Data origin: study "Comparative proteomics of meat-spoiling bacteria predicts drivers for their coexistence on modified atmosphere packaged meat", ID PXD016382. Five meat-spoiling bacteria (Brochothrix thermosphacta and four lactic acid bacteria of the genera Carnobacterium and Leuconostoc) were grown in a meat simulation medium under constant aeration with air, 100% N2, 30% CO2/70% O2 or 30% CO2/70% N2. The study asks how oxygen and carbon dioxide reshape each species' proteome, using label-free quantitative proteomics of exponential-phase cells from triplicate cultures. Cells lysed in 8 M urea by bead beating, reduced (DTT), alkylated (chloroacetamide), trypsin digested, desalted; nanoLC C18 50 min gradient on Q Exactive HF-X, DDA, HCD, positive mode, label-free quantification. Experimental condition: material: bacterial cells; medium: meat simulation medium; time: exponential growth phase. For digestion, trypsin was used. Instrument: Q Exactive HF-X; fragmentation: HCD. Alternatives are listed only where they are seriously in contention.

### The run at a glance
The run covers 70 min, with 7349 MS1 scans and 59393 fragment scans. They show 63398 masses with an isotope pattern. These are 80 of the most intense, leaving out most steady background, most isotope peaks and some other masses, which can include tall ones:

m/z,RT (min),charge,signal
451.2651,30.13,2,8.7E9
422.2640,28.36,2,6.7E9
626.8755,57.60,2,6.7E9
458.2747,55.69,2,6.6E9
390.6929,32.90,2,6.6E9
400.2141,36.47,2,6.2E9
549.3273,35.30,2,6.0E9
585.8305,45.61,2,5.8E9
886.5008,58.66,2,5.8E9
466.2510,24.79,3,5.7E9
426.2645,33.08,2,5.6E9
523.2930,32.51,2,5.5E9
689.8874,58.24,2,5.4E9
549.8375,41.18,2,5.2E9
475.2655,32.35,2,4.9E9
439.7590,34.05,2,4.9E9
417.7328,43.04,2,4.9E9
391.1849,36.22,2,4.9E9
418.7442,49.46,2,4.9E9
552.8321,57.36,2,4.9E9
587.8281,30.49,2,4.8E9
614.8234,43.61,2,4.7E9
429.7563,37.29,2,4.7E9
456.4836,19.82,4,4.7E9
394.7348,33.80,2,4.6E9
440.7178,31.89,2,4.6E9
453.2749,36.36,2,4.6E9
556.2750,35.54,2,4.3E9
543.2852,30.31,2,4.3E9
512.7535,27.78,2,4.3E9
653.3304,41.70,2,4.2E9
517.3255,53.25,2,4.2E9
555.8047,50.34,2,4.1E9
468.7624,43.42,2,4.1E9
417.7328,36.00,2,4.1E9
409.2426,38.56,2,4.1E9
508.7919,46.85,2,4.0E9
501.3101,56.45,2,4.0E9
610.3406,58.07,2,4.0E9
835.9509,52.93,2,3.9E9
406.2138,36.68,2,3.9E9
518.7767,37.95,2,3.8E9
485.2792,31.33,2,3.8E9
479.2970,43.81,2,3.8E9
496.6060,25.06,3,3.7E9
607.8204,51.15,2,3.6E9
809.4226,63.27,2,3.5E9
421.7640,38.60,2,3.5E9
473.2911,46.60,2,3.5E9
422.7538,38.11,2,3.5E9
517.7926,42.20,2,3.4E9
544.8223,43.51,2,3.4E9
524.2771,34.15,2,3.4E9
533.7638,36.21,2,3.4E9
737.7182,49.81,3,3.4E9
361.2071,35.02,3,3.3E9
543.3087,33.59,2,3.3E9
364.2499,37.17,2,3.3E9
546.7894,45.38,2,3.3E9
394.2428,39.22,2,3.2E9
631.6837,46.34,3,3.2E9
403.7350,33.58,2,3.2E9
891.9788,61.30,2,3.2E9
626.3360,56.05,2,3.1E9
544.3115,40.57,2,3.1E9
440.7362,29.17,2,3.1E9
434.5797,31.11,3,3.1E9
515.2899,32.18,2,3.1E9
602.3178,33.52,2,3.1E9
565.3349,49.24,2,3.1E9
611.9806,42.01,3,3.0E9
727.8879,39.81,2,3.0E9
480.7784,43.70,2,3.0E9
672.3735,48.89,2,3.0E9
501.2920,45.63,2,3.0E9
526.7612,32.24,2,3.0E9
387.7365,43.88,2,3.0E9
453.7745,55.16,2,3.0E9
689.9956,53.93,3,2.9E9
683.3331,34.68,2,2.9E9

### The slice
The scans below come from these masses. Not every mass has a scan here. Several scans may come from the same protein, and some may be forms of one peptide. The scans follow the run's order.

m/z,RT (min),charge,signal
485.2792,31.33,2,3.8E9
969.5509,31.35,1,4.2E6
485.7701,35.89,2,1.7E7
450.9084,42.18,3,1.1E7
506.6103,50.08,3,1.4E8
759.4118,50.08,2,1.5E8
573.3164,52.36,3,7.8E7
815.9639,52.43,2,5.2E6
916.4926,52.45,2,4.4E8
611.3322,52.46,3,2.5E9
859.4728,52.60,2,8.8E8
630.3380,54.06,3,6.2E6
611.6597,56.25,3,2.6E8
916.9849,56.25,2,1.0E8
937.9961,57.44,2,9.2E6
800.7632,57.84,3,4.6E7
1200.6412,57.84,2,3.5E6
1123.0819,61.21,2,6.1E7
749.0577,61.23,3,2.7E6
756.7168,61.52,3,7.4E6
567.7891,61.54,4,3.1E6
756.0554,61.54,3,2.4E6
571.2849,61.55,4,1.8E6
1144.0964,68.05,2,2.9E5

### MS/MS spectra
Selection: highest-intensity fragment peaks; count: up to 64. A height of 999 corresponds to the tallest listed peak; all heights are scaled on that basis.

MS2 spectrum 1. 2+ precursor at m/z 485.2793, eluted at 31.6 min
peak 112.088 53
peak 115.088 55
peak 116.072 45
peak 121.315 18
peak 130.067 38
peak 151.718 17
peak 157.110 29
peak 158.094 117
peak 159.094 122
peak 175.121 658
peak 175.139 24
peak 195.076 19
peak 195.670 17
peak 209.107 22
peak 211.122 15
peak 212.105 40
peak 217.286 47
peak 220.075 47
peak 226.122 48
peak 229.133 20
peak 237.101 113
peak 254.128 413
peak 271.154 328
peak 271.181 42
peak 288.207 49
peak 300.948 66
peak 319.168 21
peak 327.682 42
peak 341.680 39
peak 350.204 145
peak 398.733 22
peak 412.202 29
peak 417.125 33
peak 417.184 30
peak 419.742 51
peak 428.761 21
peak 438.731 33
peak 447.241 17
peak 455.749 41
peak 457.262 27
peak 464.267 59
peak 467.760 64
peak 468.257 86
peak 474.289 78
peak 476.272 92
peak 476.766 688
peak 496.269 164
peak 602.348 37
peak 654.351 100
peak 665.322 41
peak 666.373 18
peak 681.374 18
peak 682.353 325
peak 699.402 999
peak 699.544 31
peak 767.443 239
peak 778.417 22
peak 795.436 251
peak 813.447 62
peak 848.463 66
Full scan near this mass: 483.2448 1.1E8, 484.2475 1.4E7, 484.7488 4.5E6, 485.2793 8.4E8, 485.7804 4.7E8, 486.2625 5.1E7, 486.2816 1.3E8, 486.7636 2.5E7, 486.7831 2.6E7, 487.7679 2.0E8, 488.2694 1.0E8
Fragment assignments:
175.121: y1
288.207: y2
474.289: y3
602.348: y4
699.402: y5
350.204: y5 2+
271.154: b2
496.269: b4
682.353: b5
341.680: b5 2+
795.436: b6
157.110: y1-H2O
158.094: y1-NH3
271.181: y2-NH3
457.262: y3-NH3
419.742: y6-NH3 2+
254.128: b2-NH3
665.322: b5-NH3
778.417: b6-NH3
654.351: a5
767.443: a6
476.272: precursor-H2O 2+
476.766: precursor-NH3 2+
226.122: int PQ
412.202: int PQW
112.088: imm. R-NH3
159.094: imm. W
Best match: NRPQWIR
Certainty: high

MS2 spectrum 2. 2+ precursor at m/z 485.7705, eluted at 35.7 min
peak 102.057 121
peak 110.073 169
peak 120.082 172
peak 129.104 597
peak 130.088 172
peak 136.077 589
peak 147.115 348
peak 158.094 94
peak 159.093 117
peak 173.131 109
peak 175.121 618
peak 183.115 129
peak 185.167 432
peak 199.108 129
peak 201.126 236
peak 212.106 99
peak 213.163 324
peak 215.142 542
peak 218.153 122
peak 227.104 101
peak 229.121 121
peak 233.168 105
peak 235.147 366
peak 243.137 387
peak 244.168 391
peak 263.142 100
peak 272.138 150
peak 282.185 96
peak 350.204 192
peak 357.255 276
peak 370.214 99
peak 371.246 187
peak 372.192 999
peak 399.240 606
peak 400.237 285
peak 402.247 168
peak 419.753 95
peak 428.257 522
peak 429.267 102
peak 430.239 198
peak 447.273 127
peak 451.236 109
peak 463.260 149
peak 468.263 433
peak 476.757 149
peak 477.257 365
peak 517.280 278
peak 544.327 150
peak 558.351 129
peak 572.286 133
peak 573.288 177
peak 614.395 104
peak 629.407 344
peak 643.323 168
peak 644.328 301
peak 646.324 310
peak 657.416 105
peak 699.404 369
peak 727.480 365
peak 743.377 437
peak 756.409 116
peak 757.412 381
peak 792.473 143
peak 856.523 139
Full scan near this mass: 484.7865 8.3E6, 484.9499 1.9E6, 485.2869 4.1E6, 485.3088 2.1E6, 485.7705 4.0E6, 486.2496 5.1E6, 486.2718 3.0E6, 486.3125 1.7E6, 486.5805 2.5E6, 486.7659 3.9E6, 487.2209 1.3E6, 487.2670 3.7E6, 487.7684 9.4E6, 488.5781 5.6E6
Compared with scan 1, the neutral mass is about 0.98 Da heavier. Shared peaks include scan 1's y1, y5 and y5 2+. Shifted by that mass: that scan's b2 to 272.138.
Fragment assignments:
175.121: y1
699.404: y5
350.204: y5 2+
428.257: y6 2+
272.138: b2
158.094: y1-NH3
477.257: precursor-NH3 2+
159.093: imm. W
Best match: N(deam)RPQWIR
Certainty: fairly high

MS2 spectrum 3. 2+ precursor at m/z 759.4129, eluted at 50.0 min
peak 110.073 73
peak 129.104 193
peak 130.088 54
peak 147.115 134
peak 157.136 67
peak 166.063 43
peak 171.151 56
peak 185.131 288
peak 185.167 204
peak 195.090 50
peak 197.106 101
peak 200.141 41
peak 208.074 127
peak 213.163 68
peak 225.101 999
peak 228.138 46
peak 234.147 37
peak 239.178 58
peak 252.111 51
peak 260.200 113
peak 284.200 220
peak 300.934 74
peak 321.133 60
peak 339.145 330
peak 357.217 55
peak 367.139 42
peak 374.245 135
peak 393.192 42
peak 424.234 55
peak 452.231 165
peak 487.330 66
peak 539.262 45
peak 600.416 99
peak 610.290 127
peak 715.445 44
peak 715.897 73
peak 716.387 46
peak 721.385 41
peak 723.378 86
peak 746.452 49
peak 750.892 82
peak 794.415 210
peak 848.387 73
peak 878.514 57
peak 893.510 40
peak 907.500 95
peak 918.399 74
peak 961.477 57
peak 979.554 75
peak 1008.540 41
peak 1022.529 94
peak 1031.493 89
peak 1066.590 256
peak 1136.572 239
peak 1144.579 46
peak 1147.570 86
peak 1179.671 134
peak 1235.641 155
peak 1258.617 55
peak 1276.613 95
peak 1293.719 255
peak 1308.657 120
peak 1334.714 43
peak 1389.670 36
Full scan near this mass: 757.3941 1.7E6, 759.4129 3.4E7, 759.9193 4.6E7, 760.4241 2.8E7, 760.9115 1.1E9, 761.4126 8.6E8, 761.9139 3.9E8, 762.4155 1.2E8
Fragment assignments:
147.115: y1
260.200: y2
374.245: y3
487.330: y4
600.416: y5
715.445: y6
878.514: y7
979.554: y8
1066.590: y9
1179.671: y10
1293.719: y11
715.897: y12 2+
225.101: b2
339.145: b3
452.231: b4
539.262: b5
918.399: b8
1031.493: b9
1144.579: b10
1258.617: b11
129.104: y1-H2O
130.088: y1-NH3
357.217: y3-NH3
321.133: b3-H2O
393.192: b7-H2O 2+
197.106: a2
424.234: a4
750.892: precursor-NH3 2+
200.141: int NL-CO
228.138: int NL
252.111: int HN
110.073: imm. H
Best match: SHNLSTYDLLNIK
Certainty: high

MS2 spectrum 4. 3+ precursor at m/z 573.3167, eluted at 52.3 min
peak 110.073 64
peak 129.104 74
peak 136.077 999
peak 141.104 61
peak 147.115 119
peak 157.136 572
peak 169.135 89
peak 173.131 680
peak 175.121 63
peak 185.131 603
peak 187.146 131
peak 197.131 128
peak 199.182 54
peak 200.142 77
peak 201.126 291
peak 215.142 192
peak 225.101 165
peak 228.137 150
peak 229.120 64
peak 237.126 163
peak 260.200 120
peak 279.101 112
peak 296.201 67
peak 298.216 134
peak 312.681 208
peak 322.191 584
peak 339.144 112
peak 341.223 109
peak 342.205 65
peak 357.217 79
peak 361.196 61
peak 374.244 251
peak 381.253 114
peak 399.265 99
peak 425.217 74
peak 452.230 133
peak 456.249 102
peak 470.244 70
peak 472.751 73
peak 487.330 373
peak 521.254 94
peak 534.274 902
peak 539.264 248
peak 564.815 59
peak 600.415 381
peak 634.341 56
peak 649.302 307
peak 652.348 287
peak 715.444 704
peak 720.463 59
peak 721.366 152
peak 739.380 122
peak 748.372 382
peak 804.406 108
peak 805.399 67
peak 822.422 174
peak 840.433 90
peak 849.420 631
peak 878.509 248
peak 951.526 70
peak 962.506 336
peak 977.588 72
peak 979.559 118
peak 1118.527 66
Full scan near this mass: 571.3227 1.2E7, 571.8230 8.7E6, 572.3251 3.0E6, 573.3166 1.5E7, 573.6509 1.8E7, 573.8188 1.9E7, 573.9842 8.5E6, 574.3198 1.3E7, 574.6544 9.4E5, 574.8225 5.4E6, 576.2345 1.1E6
Compared with scan 3, the neutral mass is about 200.12 Da heavier. Recurring here: that scan's y1, y2, y3, y4, y5, y6, y7 and y8. Shifted by that mass: that scan's b2 to 425.217 (b4 here), b3 to 539.264 (b5 here), b4 to 652.348 (b6 here), b5 to 739.380 (b7 here), b8 to 1118.527 (b10 here).
Fragment assignments:
147.115: y1
260.200: y2
374.244: y3
487.330: y4
600.415: y5
715.444: y6
878.509: y7
979.559: y8
201.126: b2
425.217: b4
539.264: b5
652.348: b6
739.380: b7
840.433: b8
1118.527: b10
129.104: y1-H2O
357.217: y3-NH3
521.254: b5-H2O
634.341: b6-H2O
721.366: b7-H2O
822.422: b8-H2O
173.131: a2
200.142: int NL-CO
225.101: int SH
228.137: int NL
229.120: int DL
279.101: int YD
339.144: int SHN
341.223: int LLN
342.205: int DLL
452.230: int LSHN
456.249: int DLLN
110.073: imm. H
136.077: imm. Y
Best match: SLSHNLSTYDLLNIK
Certainty: high

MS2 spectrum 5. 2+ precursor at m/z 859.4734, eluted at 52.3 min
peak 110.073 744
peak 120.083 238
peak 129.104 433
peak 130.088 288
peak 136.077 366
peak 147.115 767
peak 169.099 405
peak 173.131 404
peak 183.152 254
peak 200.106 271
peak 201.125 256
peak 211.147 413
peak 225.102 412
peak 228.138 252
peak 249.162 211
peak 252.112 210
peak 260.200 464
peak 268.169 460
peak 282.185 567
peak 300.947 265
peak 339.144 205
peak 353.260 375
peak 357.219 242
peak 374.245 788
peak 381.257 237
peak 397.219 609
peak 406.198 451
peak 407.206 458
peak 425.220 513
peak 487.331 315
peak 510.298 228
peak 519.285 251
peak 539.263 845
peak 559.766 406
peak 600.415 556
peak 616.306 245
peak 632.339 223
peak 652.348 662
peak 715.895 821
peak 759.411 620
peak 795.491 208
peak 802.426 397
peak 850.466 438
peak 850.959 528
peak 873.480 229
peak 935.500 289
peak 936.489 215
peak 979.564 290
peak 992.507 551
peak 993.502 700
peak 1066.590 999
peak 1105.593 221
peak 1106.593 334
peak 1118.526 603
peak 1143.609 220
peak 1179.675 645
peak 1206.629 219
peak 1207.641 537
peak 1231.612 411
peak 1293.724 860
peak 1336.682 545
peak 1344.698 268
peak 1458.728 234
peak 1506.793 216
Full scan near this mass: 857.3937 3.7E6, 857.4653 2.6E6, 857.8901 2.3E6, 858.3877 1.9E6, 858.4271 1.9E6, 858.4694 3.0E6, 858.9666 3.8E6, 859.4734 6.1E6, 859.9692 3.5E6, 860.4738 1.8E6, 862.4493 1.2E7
Same neutral mass as scan 4, in a different charge state and at about the same time. Recurring here: that scan's b6, b10, y1, y2, y3, y4, y5 and y8.
Fragment assignments:
147.115: y1
260.200: y2
374.245: y3
487.331: y4
600.415: y5
979.564: y8
1066.590: y9
1179.675: y10
1293.724: y11
715.895: y12 2+
759.411: y13 2+
201.125: b2
425.220: b4
539.263: b5
652.348: b6
1118.526: b10
559.766: b10 2+
1231.612: b11
616.306: b11 2+
1344.698: b12
1458.728: b13
129.104: y1-H2O
130.088: y1-NH3
357.219: y3-NH3
407.206: b4-H2O
173.131: a2
850.466: precursor-H2O 2+
850.959: precursor-NH3 2+
225.102: int SH
228.138: int NL
252.112: int HN
339.144: int SHN
110.073: imm. H
136.077: imm. Y
Best match: SLSHNLSTYDLLNIK
Certainty: high

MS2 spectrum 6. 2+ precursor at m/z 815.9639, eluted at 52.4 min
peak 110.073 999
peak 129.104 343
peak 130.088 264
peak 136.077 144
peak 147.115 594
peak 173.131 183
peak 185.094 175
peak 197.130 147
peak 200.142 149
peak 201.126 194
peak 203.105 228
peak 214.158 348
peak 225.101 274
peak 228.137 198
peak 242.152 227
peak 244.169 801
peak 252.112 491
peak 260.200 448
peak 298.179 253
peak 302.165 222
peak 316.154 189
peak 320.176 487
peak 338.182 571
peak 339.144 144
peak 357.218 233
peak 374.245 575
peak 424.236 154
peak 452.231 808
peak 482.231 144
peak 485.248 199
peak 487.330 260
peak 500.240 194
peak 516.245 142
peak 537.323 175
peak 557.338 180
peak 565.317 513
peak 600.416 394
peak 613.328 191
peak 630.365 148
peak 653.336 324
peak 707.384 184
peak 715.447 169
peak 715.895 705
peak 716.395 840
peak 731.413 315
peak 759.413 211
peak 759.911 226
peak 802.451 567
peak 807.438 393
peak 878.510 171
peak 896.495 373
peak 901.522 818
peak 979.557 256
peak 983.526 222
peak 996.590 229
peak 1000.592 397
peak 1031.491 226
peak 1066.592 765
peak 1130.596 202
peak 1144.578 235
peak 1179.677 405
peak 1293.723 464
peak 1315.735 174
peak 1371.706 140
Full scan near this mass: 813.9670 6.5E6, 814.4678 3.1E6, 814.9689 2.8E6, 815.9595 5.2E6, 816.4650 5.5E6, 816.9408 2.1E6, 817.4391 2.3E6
Compared with scan 4, the neutral mass is about 87.02 Da lighter. The peaks in common include scan 4's y1, y2, y3, y4, y5, y6, y7 and y8. Shifted by that mass: scan 4's b10 to 1031.491 (b9 here).
Fragment assignments:
147.115: y1
260.200: y2
374.245: y3
487.330: y4
600.416: y5
715.447: y6
878.510: y7
979.557: y8
1066.592: y9
1179.677: y10
1293.723: y11
715.895: y12 2+
759.413: y13 2+
201.126: b2
452.231: b4
565.317: b5
1031.491: b9
516.245: b9 2+
1144.578: b10
1371.706: b12
129.104: y1-H2O
130.088: y1-NH3
357.218: y3-NH3
707.384: y12-NH3 2+
320.176: b3-H2O
173.131: a2
424.236: a4
537.323: a5
807.438: precursor-NH3 2+
200.142: int NL-CO
225.101: int SH
228.137: int NL
252.112: int HN
339.144: int SHN
110.073: imm. H
136.077: imm. Y
716.395: y12 2+ M+1
759.911: y13 2+ M+1
Best match: LSHNLSTYDLLNIK
Certainty: fairly high

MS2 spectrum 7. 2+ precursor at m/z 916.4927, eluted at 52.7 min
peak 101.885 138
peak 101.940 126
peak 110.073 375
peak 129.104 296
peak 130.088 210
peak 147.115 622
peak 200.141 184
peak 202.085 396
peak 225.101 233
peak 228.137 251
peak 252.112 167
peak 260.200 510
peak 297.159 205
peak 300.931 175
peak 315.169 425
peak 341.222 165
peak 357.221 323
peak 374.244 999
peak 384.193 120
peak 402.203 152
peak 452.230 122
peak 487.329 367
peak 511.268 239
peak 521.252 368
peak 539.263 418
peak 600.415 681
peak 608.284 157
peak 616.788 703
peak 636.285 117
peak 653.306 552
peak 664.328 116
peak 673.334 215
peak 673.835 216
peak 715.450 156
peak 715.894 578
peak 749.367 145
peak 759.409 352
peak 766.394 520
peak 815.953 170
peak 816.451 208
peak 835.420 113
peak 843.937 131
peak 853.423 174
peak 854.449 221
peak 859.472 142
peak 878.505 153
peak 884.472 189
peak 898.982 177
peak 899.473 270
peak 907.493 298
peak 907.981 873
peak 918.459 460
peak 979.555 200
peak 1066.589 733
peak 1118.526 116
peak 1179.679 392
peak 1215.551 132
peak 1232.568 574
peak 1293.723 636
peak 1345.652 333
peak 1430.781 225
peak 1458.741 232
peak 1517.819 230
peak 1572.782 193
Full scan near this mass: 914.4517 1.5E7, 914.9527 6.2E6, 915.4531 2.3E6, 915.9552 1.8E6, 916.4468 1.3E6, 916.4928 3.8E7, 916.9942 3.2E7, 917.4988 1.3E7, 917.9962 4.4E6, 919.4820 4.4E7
Compared with scan 5, this peptide measures about 114.04 Da heavier. Shared peaks include that scan's y4, y5, y8, y9, y10, y11, y12 2+ and y13 2+. Moved by the same mass: scan 5's b2 to 315.169 (b3 here), b4 to 539.263 (b5 here), b5 to 653.306 (b6 here), b6 to 766.394 (b7 here), b10 to 1232.568 (b11 here).
Fragment assignments:
147.115: y1
260.200: y2
374.244: y3
487.329: y4
600.415: y5
878.505: y7
979.555: y8
1066.589: y9
1179.679: y10
1293.723: y11
1430.781: y12
715.894: y12 2+
1517.819: y13
759.409: y13 2+
815.953: y14 2+
859.472: y15 2+
202.085: b2
315.169: b3
402.203: b4
539.263: b5
653.306: b6
766.394: b7
853.423: b8
1232.568: b11
616.788: b11 2+
1345.652: b12
673.334: b12 2+
1458.741: b13
1572.782: b14
129.104: y1-H2O
130.088: y1-NH3
357.221: y3-NH3
297.159: b3-H2O
384.193: b4-H2O
521.252: b5-H2O
636.285: b6-NH3
749.367: b7-NH3
835.420: b8-H2O
1215.551: b11-NH3
664.328: b12-H2O 2+
511.268: a5
907.493: precursor-H2O 2+
907.981: precursor-NH3 2+
200.141: int NL-CO
225.101: int SH
228.137: int NL
252.112: int HN
341.222: int LLN
452.230: int LSHN
110.073: imm. H
673.835: b12 2+ M+1
816.451: y14 2+ M+1
Best match: NSLSHNLSTYDLLNIK
Certainty: high

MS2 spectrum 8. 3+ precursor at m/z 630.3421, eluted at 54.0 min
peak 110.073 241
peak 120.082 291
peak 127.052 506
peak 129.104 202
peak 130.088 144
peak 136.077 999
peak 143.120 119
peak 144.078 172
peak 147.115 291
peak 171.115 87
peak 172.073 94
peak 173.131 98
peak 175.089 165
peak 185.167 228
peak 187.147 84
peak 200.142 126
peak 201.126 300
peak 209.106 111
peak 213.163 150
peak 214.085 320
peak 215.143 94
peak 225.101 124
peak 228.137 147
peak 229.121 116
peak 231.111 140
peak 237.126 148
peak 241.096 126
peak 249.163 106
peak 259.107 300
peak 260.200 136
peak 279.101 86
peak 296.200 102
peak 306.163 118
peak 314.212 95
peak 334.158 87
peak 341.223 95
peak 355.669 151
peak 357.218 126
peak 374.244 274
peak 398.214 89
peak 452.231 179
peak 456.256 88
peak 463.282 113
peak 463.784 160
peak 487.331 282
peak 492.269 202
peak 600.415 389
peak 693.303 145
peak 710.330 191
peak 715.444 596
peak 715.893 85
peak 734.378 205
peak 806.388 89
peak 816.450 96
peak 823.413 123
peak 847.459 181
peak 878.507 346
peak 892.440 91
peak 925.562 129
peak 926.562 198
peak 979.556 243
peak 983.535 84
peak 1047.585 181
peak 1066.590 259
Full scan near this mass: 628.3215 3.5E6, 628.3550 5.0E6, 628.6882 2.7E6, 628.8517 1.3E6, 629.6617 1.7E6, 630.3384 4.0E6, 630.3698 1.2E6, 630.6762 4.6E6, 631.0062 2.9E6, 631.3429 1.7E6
Relative to scan 7, this peptide measures about 57.03 Da heavier. The peaks in common include scan 7's y2, y3, y4, y5, y7, y8, y9 and y12 2+. Shifted by that mass: scan 7's b6 to 710.330, b7 to 823.413.
Fragment assignments:
147.115: y1
260.200: y2
374.244: y3
487.331: y4
600.415: y5
715.444: y6
878.507: y7
979.556: y8
1066.590: y9
715.893: y12 2+
172.073: b1
259.107: b2
710.330: b6
355.669: b6 2+
823.413: b7
129.104: y1-H2O
130.088: y1-NH3
357.218: y3-NH3
241.096: b2-H2O
693.303: b6-NH3
806.388: b7-NH3
892.440: b8-H2O
144.078: a1
231.111: a2
173.131: int SL-CO
200.142: int NL-CO
201.126: int SL
225.101: int SH
228.137: int NL
229.121: int DL
279.101: int YD
341.223: int LLN
452.231: int LSHN
110.073: imm. H
136.077: imm. Y
Best match: (cam)-NSLSHNLSTYDLLNIK
Certainty: fairly high

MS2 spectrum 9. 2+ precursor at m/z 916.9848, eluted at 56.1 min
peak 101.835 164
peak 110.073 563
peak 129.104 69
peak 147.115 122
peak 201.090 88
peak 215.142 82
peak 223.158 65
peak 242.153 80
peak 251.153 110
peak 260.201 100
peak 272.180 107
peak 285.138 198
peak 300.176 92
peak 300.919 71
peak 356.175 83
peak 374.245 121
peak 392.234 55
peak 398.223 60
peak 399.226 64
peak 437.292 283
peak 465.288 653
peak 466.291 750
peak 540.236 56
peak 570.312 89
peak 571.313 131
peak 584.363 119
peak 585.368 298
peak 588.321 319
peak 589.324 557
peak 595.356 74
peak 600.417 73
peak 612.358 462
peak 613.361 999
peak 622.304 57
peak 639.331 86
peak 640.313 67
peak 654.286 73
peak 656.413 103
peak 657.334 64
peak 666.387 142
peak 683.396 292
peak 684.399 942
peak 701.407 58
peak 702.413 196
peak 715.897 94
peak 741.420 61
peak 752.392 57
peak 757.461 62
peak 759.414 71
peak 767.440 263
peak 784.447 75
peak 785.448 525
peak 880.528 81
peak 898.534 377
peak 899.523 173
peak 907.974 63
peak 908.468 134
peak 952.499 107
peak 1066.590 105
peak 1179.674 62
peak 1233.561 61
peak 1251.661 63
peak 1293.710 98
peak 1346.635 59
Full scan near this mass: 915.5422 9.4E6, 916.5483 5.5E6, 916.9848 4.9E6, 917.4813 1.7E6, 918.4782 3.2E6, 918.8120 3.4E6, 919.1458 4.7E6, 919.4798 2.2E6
Compared with scan 7, the neutral mass is about 0.98 Da heavier. Recurring here: scan 7's y2, y3, y5, y9, y10, y11, y12 2+ and y13 2+. Shifted by that mass: scan 7's b6 to 654.286, b11 to 1233.561, b12 to 1346.635.
Fragment assignments:
147.115: y1
260.201: y2
374.245: y3
600.417: y5
1066.590: y9
1179.674: y10
1293.710: y11
715.897: y12 2+
759.414: y13 2+
654.286: b6
1233.561: b11
1346.635: b12
129.104: y1-H2O
907.974: precursor-H2O 2+
908.468: precursor-NH3 2+
110.073: imm. H
Best match: N(deam)SLSHNLSTYDLLNIK
Certainty: fairly high

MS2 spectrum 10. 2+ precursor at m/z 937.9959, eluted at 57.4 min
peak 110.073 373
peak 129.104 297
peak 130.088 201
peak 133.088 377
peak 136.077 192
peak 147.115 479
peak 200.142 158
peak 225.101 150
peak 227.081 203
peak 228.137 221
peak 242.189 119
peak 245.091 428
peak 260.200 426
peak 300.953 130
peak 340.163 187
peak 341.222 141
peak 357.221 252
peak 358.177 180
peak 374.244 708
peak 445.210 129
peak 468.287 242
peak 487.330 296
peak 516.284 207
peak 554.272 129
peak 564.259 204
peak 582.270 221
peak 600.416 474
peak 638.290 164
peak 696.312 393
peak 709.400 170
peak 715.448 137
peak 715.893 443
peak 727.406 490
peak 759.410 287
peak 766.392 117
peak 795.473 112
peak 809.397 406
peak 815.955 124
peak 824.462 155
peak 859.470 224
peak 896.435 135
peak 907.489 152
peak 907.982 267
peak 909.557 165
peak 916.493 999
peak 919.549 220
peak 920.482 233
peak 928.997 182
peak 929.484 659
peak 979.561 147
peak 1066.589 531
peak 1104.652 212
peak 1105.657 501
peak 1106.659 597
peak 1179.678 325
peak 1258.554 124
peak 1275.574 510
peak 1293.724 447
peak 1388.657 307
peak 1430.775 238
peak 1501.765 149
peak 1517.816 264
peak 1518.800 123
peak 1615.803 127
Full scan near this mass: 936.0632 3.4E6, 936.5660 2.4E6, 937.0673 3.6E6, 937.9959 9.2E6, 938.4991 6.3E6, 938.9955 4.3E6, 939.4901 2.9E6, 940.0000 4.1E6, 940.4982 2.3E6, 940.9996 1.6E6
Relative to scan 7, this peptide measures about 43.01 Da heavier. Shared peaks include that scan's y10, y11, y12, y12 2+, y13, y13 2+, y14 2+ and y15 2+. Shifted by that mass: that scan's b2 to 245.091, b3 to 358.177, b4 to 445.210, b5 to 582.270, b6 to 696.312.
Fragment assignments:
147.115: y1
260.200: y2
374.244: y3
487.330: y4
600.416: y5
715.448: y6
979.561: y8
1066.589: y9
1179.678: y10
1293.724: y11
1430.775: y12
715.893: y12 2+
1517.816: y13
759.410: y13 2+
815.955: y14 2+
859.470: y15 2+
245.091: b2
358.177: b3
445.210: b4
582.270: b5
696.312: b6
809.397: b7
896.435: b8
1275.574: b11
638.290: b11 2+
1388.657: b12
1615.803: b14
129.104: y1-H2O
130.088: y1-NH3
242.189: y2-H2O
357.221: y3-NH3
227.081: b2-H2O
340.163: b3-H2O
564.259: b5-H2O
1258.554: b11-NH3
554.272: a5
928.997: precursor-H2O 2+
929.484: precursor-NH3 2+
200.142: int NL-CO
225.101: int SH
228.137: int NL
341.222: int LLN
110.073: imm. H
136.077: imm. Y
Best match: (carb)-NSLSHNLSTYDLLNIK
Certainty: medium

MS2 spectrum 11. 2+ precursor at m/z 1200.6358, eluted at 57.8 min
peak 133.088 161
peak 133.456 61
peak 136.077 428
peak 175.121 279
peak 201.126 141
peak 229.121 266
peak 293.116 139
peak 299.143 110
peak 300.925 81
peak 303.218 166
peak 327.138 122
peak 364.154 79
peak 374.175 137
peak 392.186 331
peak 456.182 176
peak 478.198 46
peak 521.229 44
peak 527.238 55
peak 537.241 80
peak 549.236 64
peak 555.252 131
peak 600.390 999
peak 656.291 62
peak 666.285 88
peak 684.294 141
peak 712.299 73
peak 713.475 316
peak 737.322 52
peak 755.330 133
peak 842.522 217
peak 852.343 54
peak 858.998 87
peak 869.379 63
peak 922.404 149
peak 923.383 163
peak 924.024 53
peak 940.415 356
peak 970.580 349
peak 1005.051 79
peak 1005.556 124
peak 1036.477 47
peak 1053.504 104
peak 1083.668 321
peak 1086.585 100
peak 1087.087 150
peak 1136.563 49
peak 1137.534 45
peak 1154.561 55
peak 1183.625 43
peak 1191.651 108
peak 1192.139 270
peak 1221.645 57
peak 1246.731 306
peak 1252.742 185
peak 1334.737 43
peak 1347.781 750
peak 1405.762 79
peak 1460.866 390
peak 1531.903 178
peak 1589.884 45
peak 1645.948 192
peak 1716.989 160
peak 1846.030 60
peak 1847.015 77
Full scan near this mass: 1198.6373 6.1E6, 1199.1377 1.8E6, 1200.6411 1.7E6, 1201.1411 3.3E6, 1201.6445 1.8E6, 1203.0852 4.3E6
Fragment assignments:
175.121: y1
303.218: y2
600.390: y5
713.475: y6
842.522: y7
970.580: y8
1083.668: y9
1246.731: y10
1347.781: y11
1460.866: y12
1531.903: y13
1645.948: y14
1716.989: y15
858.998: y15 2+
1846.030: y16
1005.051: y17 2+
1086.585: y18 2+
229.121: b2
392.186: b3
555.252: b4
684.294: b5
755.330: b6
869.379: b7
940.415: b8
1053.504: b9
1154.561: b10
374.175: b3-H2O
537.241: b4-H2O
666.285: b5-H2O
737.322: b6-H2O
922.404: b8-H2O
923.383: b8-NH3
1036.477: b9-NH3
1137.534: b10-NH3
201.126: a2
293.116: int YE
299.143: int YY-CO
327.138: int YY
364.154: int YEA
456.182: int YYE
478.198: int YEAN
136.077: imm. Y
1005.556: y17 2+ M+1
1087.087: y18 2+ M+1
Best match: EVYYEANAITYLQELPSIKR
Certainty: fairly high

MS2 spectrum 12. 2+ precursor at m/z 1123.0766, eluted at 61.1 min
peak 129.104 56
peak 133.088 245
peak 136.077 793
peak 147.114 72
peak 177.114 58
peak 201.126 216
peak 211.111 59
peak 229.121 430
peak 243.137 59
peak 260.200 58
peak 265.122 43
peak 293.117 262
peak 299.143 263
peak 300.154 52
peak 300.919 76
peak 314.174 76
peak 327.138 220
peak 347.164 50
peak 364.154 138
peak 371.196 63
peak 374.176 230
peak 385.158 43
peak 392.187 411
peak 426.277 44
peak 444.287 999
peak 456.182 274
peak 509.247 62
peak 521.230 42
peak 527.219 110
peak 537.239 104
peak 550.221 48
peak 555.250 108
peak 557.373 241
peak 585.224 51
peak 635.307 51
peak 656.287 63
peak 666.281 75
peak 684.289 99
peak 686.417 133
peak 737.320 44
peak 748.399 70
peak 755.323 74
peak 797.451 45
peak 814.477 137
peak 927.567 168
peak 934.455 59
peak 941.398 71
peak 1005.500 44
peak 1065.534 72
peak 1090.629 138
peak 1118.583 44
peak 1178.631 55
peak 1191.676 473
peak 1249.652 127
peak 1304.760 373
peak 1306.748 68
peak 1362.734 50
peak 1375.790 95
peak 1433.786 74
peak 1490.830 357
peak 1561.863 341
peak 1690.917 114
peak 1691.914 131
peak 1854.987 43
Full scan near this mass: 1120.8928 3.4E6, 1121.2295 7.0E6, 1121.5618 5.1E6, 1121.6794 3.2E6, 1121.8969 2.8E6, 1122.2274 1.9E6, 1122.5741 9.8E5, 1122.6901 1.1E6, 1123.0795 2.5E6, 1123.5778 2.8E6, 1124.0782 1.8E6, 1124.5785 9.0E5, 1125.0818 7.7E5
Relative to scan 11, this peptide measures about 155.12 Da lighter. Shared peaks include scan 11's b2, b3, b4 and b5. Moved by the same mass: that scan's y14 to 1490.830 (y13 here), y15 to 1561.863 (y14 here), y16 to 1690.917 (y15 here).
Fragment assignments:
147.114: y1
260.200: y2
444.287: y4
557.373: y5
686.417: y6
814.477: y7
927.567: y8
1090.629: y9
1191.676: y10
1304.760: y11
1375.790: y12
1490.830: y13
1561.863: y14
1690.917: y15
229.121: b2
392.187: b3
555.250: b4
684.289: b5
941.398: b8
129.104: y1-H2O
426.277: y4-H2O
797.451: y7-NH3
211.111: b2-H2O
374.176: b3-H2O
537.239: b4-H2O
666.281: b5-H2O
737.320: b6-H2O
201.126: a2
243.137: int EL
265.122: int TY
293.117: int YE
299.143: int YY-CO
327.138: int YY
364.154: int YEA
371.196: int LQE
456.182: int YYE
527.219: int YYEA
136.077: imm. Y
1691.914: y15 M+1
Best match: EVYYEAN(deam)AITYLQELPSIK
Certainty: high

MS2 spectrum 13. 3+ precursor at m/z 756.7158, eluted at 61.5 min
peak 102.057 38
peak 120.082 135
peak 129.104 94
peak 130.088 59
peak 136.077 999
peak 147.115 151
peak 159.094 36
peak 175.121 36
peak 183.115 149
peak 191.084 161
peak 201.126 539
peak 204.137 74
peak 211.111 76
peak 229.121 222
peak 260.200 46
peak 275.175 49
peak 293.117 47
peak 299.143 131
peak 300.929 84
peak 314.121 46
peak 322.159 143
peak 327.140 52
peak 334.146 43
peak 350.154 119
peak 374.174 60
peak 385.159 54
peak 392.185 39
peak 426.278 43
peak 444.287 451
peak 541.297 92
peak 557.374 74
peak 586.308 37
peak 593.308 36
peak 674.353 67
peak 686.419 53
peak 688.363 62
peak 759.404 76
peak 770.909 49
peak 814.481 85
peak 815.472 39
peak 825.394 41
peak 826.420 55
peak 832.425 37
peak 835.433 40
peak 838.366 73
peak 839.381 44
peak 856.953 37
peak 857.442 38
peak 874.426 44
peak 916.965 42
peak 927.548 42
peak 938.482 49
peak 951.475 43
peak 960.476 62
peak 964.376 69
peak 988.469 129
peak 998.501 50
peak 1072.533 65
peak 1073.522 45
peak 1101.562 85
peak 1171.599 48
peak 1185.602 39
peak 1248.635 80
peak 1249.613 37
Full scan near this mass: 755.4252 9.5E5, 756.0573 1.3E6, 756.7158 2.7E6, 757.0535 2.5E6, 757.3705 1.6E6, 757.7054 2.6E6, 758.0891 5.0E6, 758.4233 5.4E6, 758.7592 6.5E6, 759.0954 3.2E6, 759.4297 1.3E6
Against scan 12, this peptide measures about 22.99 Da heavier. Shared peaks include scan 12's b3, y1, y2, y4, y5, y6, y7 and y8. Moved by the same mass: that scan's b8 to 964.376.
Fragment assignments:
147.115: y1
260.200: y2
444.287: y4
557.374: y5
686.419: y6
814.481: y7
927.548: y8
857.442: y15 2+
229.121: b2
392.185: b3
964.376: b8
129.104: y1-H2O
130.088: y1-NH3
426.278: y4-H2O
211.111: b2-H2O
374.174: b3-H2O
102.057: a1
201.126: a2
299.143: int YY-CO
327.140: int YY
136.077: imm. Y
Best match: EVYYEANAITYLQELPSIK + an aluminium ion in place of three protons (+23.958 Da) (site open)
Certainty: fairly high

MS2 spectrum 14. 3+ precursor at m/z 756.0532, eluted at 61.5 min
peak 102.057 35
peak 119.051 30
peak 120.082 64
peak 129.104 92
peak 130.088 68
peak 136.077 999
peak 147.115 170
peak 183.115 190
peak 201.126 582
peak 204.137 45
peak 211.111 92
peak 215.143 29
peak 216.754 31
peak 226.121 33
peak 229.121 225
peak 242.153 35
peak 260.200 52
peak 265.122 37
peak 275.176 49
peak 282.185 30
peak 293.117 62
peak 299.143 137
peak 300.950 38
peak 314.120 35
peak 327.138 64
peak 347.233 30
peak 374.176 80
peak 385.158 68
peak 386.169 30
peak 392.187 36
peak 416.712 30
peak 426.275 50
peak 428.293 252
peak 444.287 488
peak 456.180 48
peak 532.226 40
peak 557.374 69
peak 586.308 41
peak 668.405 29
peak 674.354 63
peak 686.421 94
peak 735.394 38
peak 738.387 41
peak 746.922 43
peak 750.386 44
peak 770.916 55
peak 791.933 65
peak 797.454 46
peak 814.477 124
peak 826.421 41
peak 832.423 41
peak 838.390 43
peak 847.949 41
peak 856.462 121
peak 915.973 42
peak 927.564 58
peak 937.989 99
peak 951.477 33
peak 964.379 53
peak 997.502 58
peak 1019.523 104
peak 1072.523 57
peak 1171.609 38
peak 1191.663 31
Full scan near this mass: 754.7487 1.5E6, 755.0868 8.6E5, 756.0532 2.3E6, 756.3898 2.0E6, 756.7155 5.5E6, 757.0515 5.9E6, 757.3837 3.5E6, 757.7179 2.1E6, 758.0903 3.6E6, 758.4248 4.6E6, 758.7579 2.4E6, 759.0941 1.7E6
Compared with scan 13, this peptide measures about 1.99 Da lighter. Recurring here: scan 13's b3, y1, y2, y4, y5, y6, y7 and y8. Moved by the same mass, divided by the ion's charge: scan 13's y15 2+ to 856.462.
Fragment assignments:
147.115: y1
260.200: y2
347.233: y3
444.287: y4
557.374: y5
686.421: y6
814.477: y7
927.564: y8
856.462: y15 2+
937.989: y16 2+
1019.523: y17 2+
229.121: b2
392.187: b3
129.104: y1-H2O
130.088: y1-NH3
426.275: y4-H2O
668.405: y6-H2O
797.454: y7-NH3
847.949: y15-NH3 2+
211.111: b2-H2O
374.176: b3-H2O
102.057: a1
201.126: a2
750.386: precursor-NH3 3+
215.143: int IT
242.153: int LQ
265.122: int TY
299.143: int YY-CO
327.138: int YY
136.077: imm. Y
Best match: EVYYEANAITYLQELPSIK, carrying a sodium ion in place of a proton (+21.982 Da) at an undetermined site
Certainty: fairly high

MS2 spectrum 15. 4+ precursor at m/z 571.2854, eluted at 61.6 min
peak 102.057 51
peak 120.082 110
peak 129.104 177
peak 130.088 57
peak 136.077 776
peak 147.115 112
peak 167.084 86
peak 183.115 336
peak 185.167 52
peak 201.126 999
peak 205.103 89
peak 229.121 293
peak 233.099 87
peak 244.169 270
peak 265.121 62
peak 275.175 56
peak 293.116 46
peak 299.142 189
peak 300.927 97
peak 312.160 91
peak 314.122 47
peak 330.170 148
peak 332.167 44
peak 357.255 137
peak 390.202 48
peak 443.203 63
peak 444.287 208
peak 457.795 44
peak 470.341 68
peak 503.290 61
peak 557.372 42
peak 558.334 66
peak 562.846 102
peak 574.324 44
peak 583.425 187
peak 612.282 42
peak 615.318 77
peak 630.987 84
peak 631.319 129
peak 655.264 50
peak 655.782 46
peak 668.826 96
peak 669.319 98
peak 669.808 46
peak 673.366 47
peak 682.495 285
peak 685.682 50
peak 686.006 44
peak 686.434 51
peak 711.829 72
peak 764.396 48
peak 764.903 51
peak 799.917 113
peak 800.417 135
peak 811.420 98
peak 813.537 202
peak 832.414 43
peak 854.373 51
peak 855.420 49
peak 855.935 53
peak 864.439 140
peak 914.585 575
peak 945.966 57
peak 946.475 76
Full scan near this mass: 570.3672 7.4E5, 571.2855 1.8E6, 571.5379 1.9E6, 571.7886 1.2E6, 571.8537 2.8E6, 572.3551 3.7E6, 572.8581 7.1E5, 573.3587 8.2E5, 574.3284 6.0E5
Relative to scan 13, the neutral mass is about 13.99 Da heavier. Recurring here: scan 13's b2, y1, y4 and y5. Moved by the same mass, divided by the ion's charge: scan 13's y15 2+ to 864.439.
Fragment assignments:
147.115: y1
444.287: y4
557.372: y5
615.318: y10 2+
764.396: y13 2+
799.917: y14 2+
864.439: y15 2+
945.966: y16 2+
229.121: b2
129.104: y1-H2O
130.088: y1-NH3
102.057: a1
201.126: a2
136.077: imm. Y
764.903: y13 2+ M+1
800.417: y14 2+ M+1
946.475: y16 2+ M+1
Best match: EVYYEANAITYLQELPSIK plus a calcium ion in place of two protons (+37.947 Da), site not determined
Certainty: fairly high

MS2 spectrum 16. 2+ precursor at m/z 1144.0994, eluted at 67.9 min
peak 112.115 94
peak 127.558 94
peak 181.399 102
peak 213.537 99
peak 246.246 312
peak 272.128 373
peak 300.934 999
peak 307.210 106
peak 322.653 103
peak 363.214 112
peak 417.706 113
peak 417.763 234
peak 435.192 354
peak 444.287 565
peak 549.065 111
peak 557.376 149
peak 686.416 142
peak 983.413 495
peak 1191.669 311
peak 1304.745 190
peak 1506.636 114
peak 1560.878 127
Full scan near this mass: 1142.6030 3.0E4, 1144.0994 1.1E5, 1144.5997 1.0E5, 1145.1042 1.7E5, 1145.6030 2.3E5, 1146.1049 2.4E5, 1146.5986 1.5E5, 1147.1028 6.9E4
Fragment assignments:
444.287: y4
557.376: y5
686.416: y6
1191.669: y10
1304.745: y11
1560.878: y14
272.128: b2
435.192: b3
983.413: b8
Best match: (carb)-EVYYEANAITYLQELPSIK
Certainty: low

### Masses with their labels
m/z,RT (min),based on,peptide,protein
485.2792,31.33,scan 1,NRPQWIR,adhE
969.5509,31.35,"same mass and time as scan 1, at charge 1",NRPQWIR,adhE
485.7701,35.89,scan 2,N(deam)RPQWIR,adhE
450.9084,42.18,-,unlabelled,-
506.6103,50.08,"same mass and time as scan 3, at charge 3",SHNLSTYDLLNIK,adhE
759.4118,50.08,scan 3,SHNLSTYDLLNIK,adhE
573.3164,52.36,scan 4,SLSHNLSTYDLLNIK,adhE
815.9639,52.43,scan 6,LSHNLSTYDLLNIK,adhE
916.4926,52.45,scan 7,NSLSHNLSTYDLLNIK,adhE
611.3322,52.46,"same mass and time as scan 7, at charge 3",NSLSHNLSTYDLLNIK,adhE
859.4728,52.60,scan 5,SLSHNLSTYDLLNIK,adhE
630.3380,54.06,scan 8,(cam)-NSLSHNLSTYDLLNIK,adhE
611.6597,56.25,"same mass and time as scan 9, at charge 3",N(deam)SLSHNLSTYDLLNIK,adhE
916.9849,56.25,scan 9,N(deam)SLSHNLSTYDLLNIK,adhE
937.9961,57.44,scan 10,(carb)-NSLSHNLSTYDLLNIK (uncertain),"adhE, if the peptide is right"
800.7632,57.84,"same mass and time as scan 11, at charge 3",EVYYEANAITYLQELPSIKR,adhE
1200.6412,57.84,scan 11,EVYYEANAITYLQELPSIKR,adhE
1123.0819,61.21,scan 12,EVYYEAN(deam)AITYLQELPSIK,adhE
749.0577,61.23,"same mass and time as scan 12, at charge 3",EVYYEAN(deam)AITYLQELPSIK,adhE
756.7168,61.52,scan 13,EVYYEANAITYLQELPSIK + an aluminium ion in place of three protons (+23.958 Da) (site open),adhE
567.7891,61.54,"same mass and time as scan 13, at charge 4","EVYYEANAITYLQELPSIK and an aluminium ion in place of three protons (+23.958 Da), position not fixed by the fragments",adhE
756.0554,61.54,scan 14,"EVYYEANAITYLQELPSIK plus a sodium ion in place of a proton (+21.982 Da), site not determined",adhE
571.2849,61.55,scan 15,EVYYEANAITYLQELPSIK with a calcium ion in place of two protons (+37.947 Da) (unlocalised),adhE
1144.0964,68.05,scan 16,(carb)-EVYYEANAITYLQELPSIK (only a guess),"adhE, if the peptide is right"

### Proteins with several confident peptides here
- Scans 1, 2, 3, 4, 5, 6, 7, 8, 9, 11, 12, 13, 14 and 15: 7 peptides of Aldehyde-alcohol dehydrogenase (adhE, A0A9Q3SXY5). These scans cover residues 451-466, 473-479 and 483-502 of its 900 residues. Scans 10 and 16 may belong here too.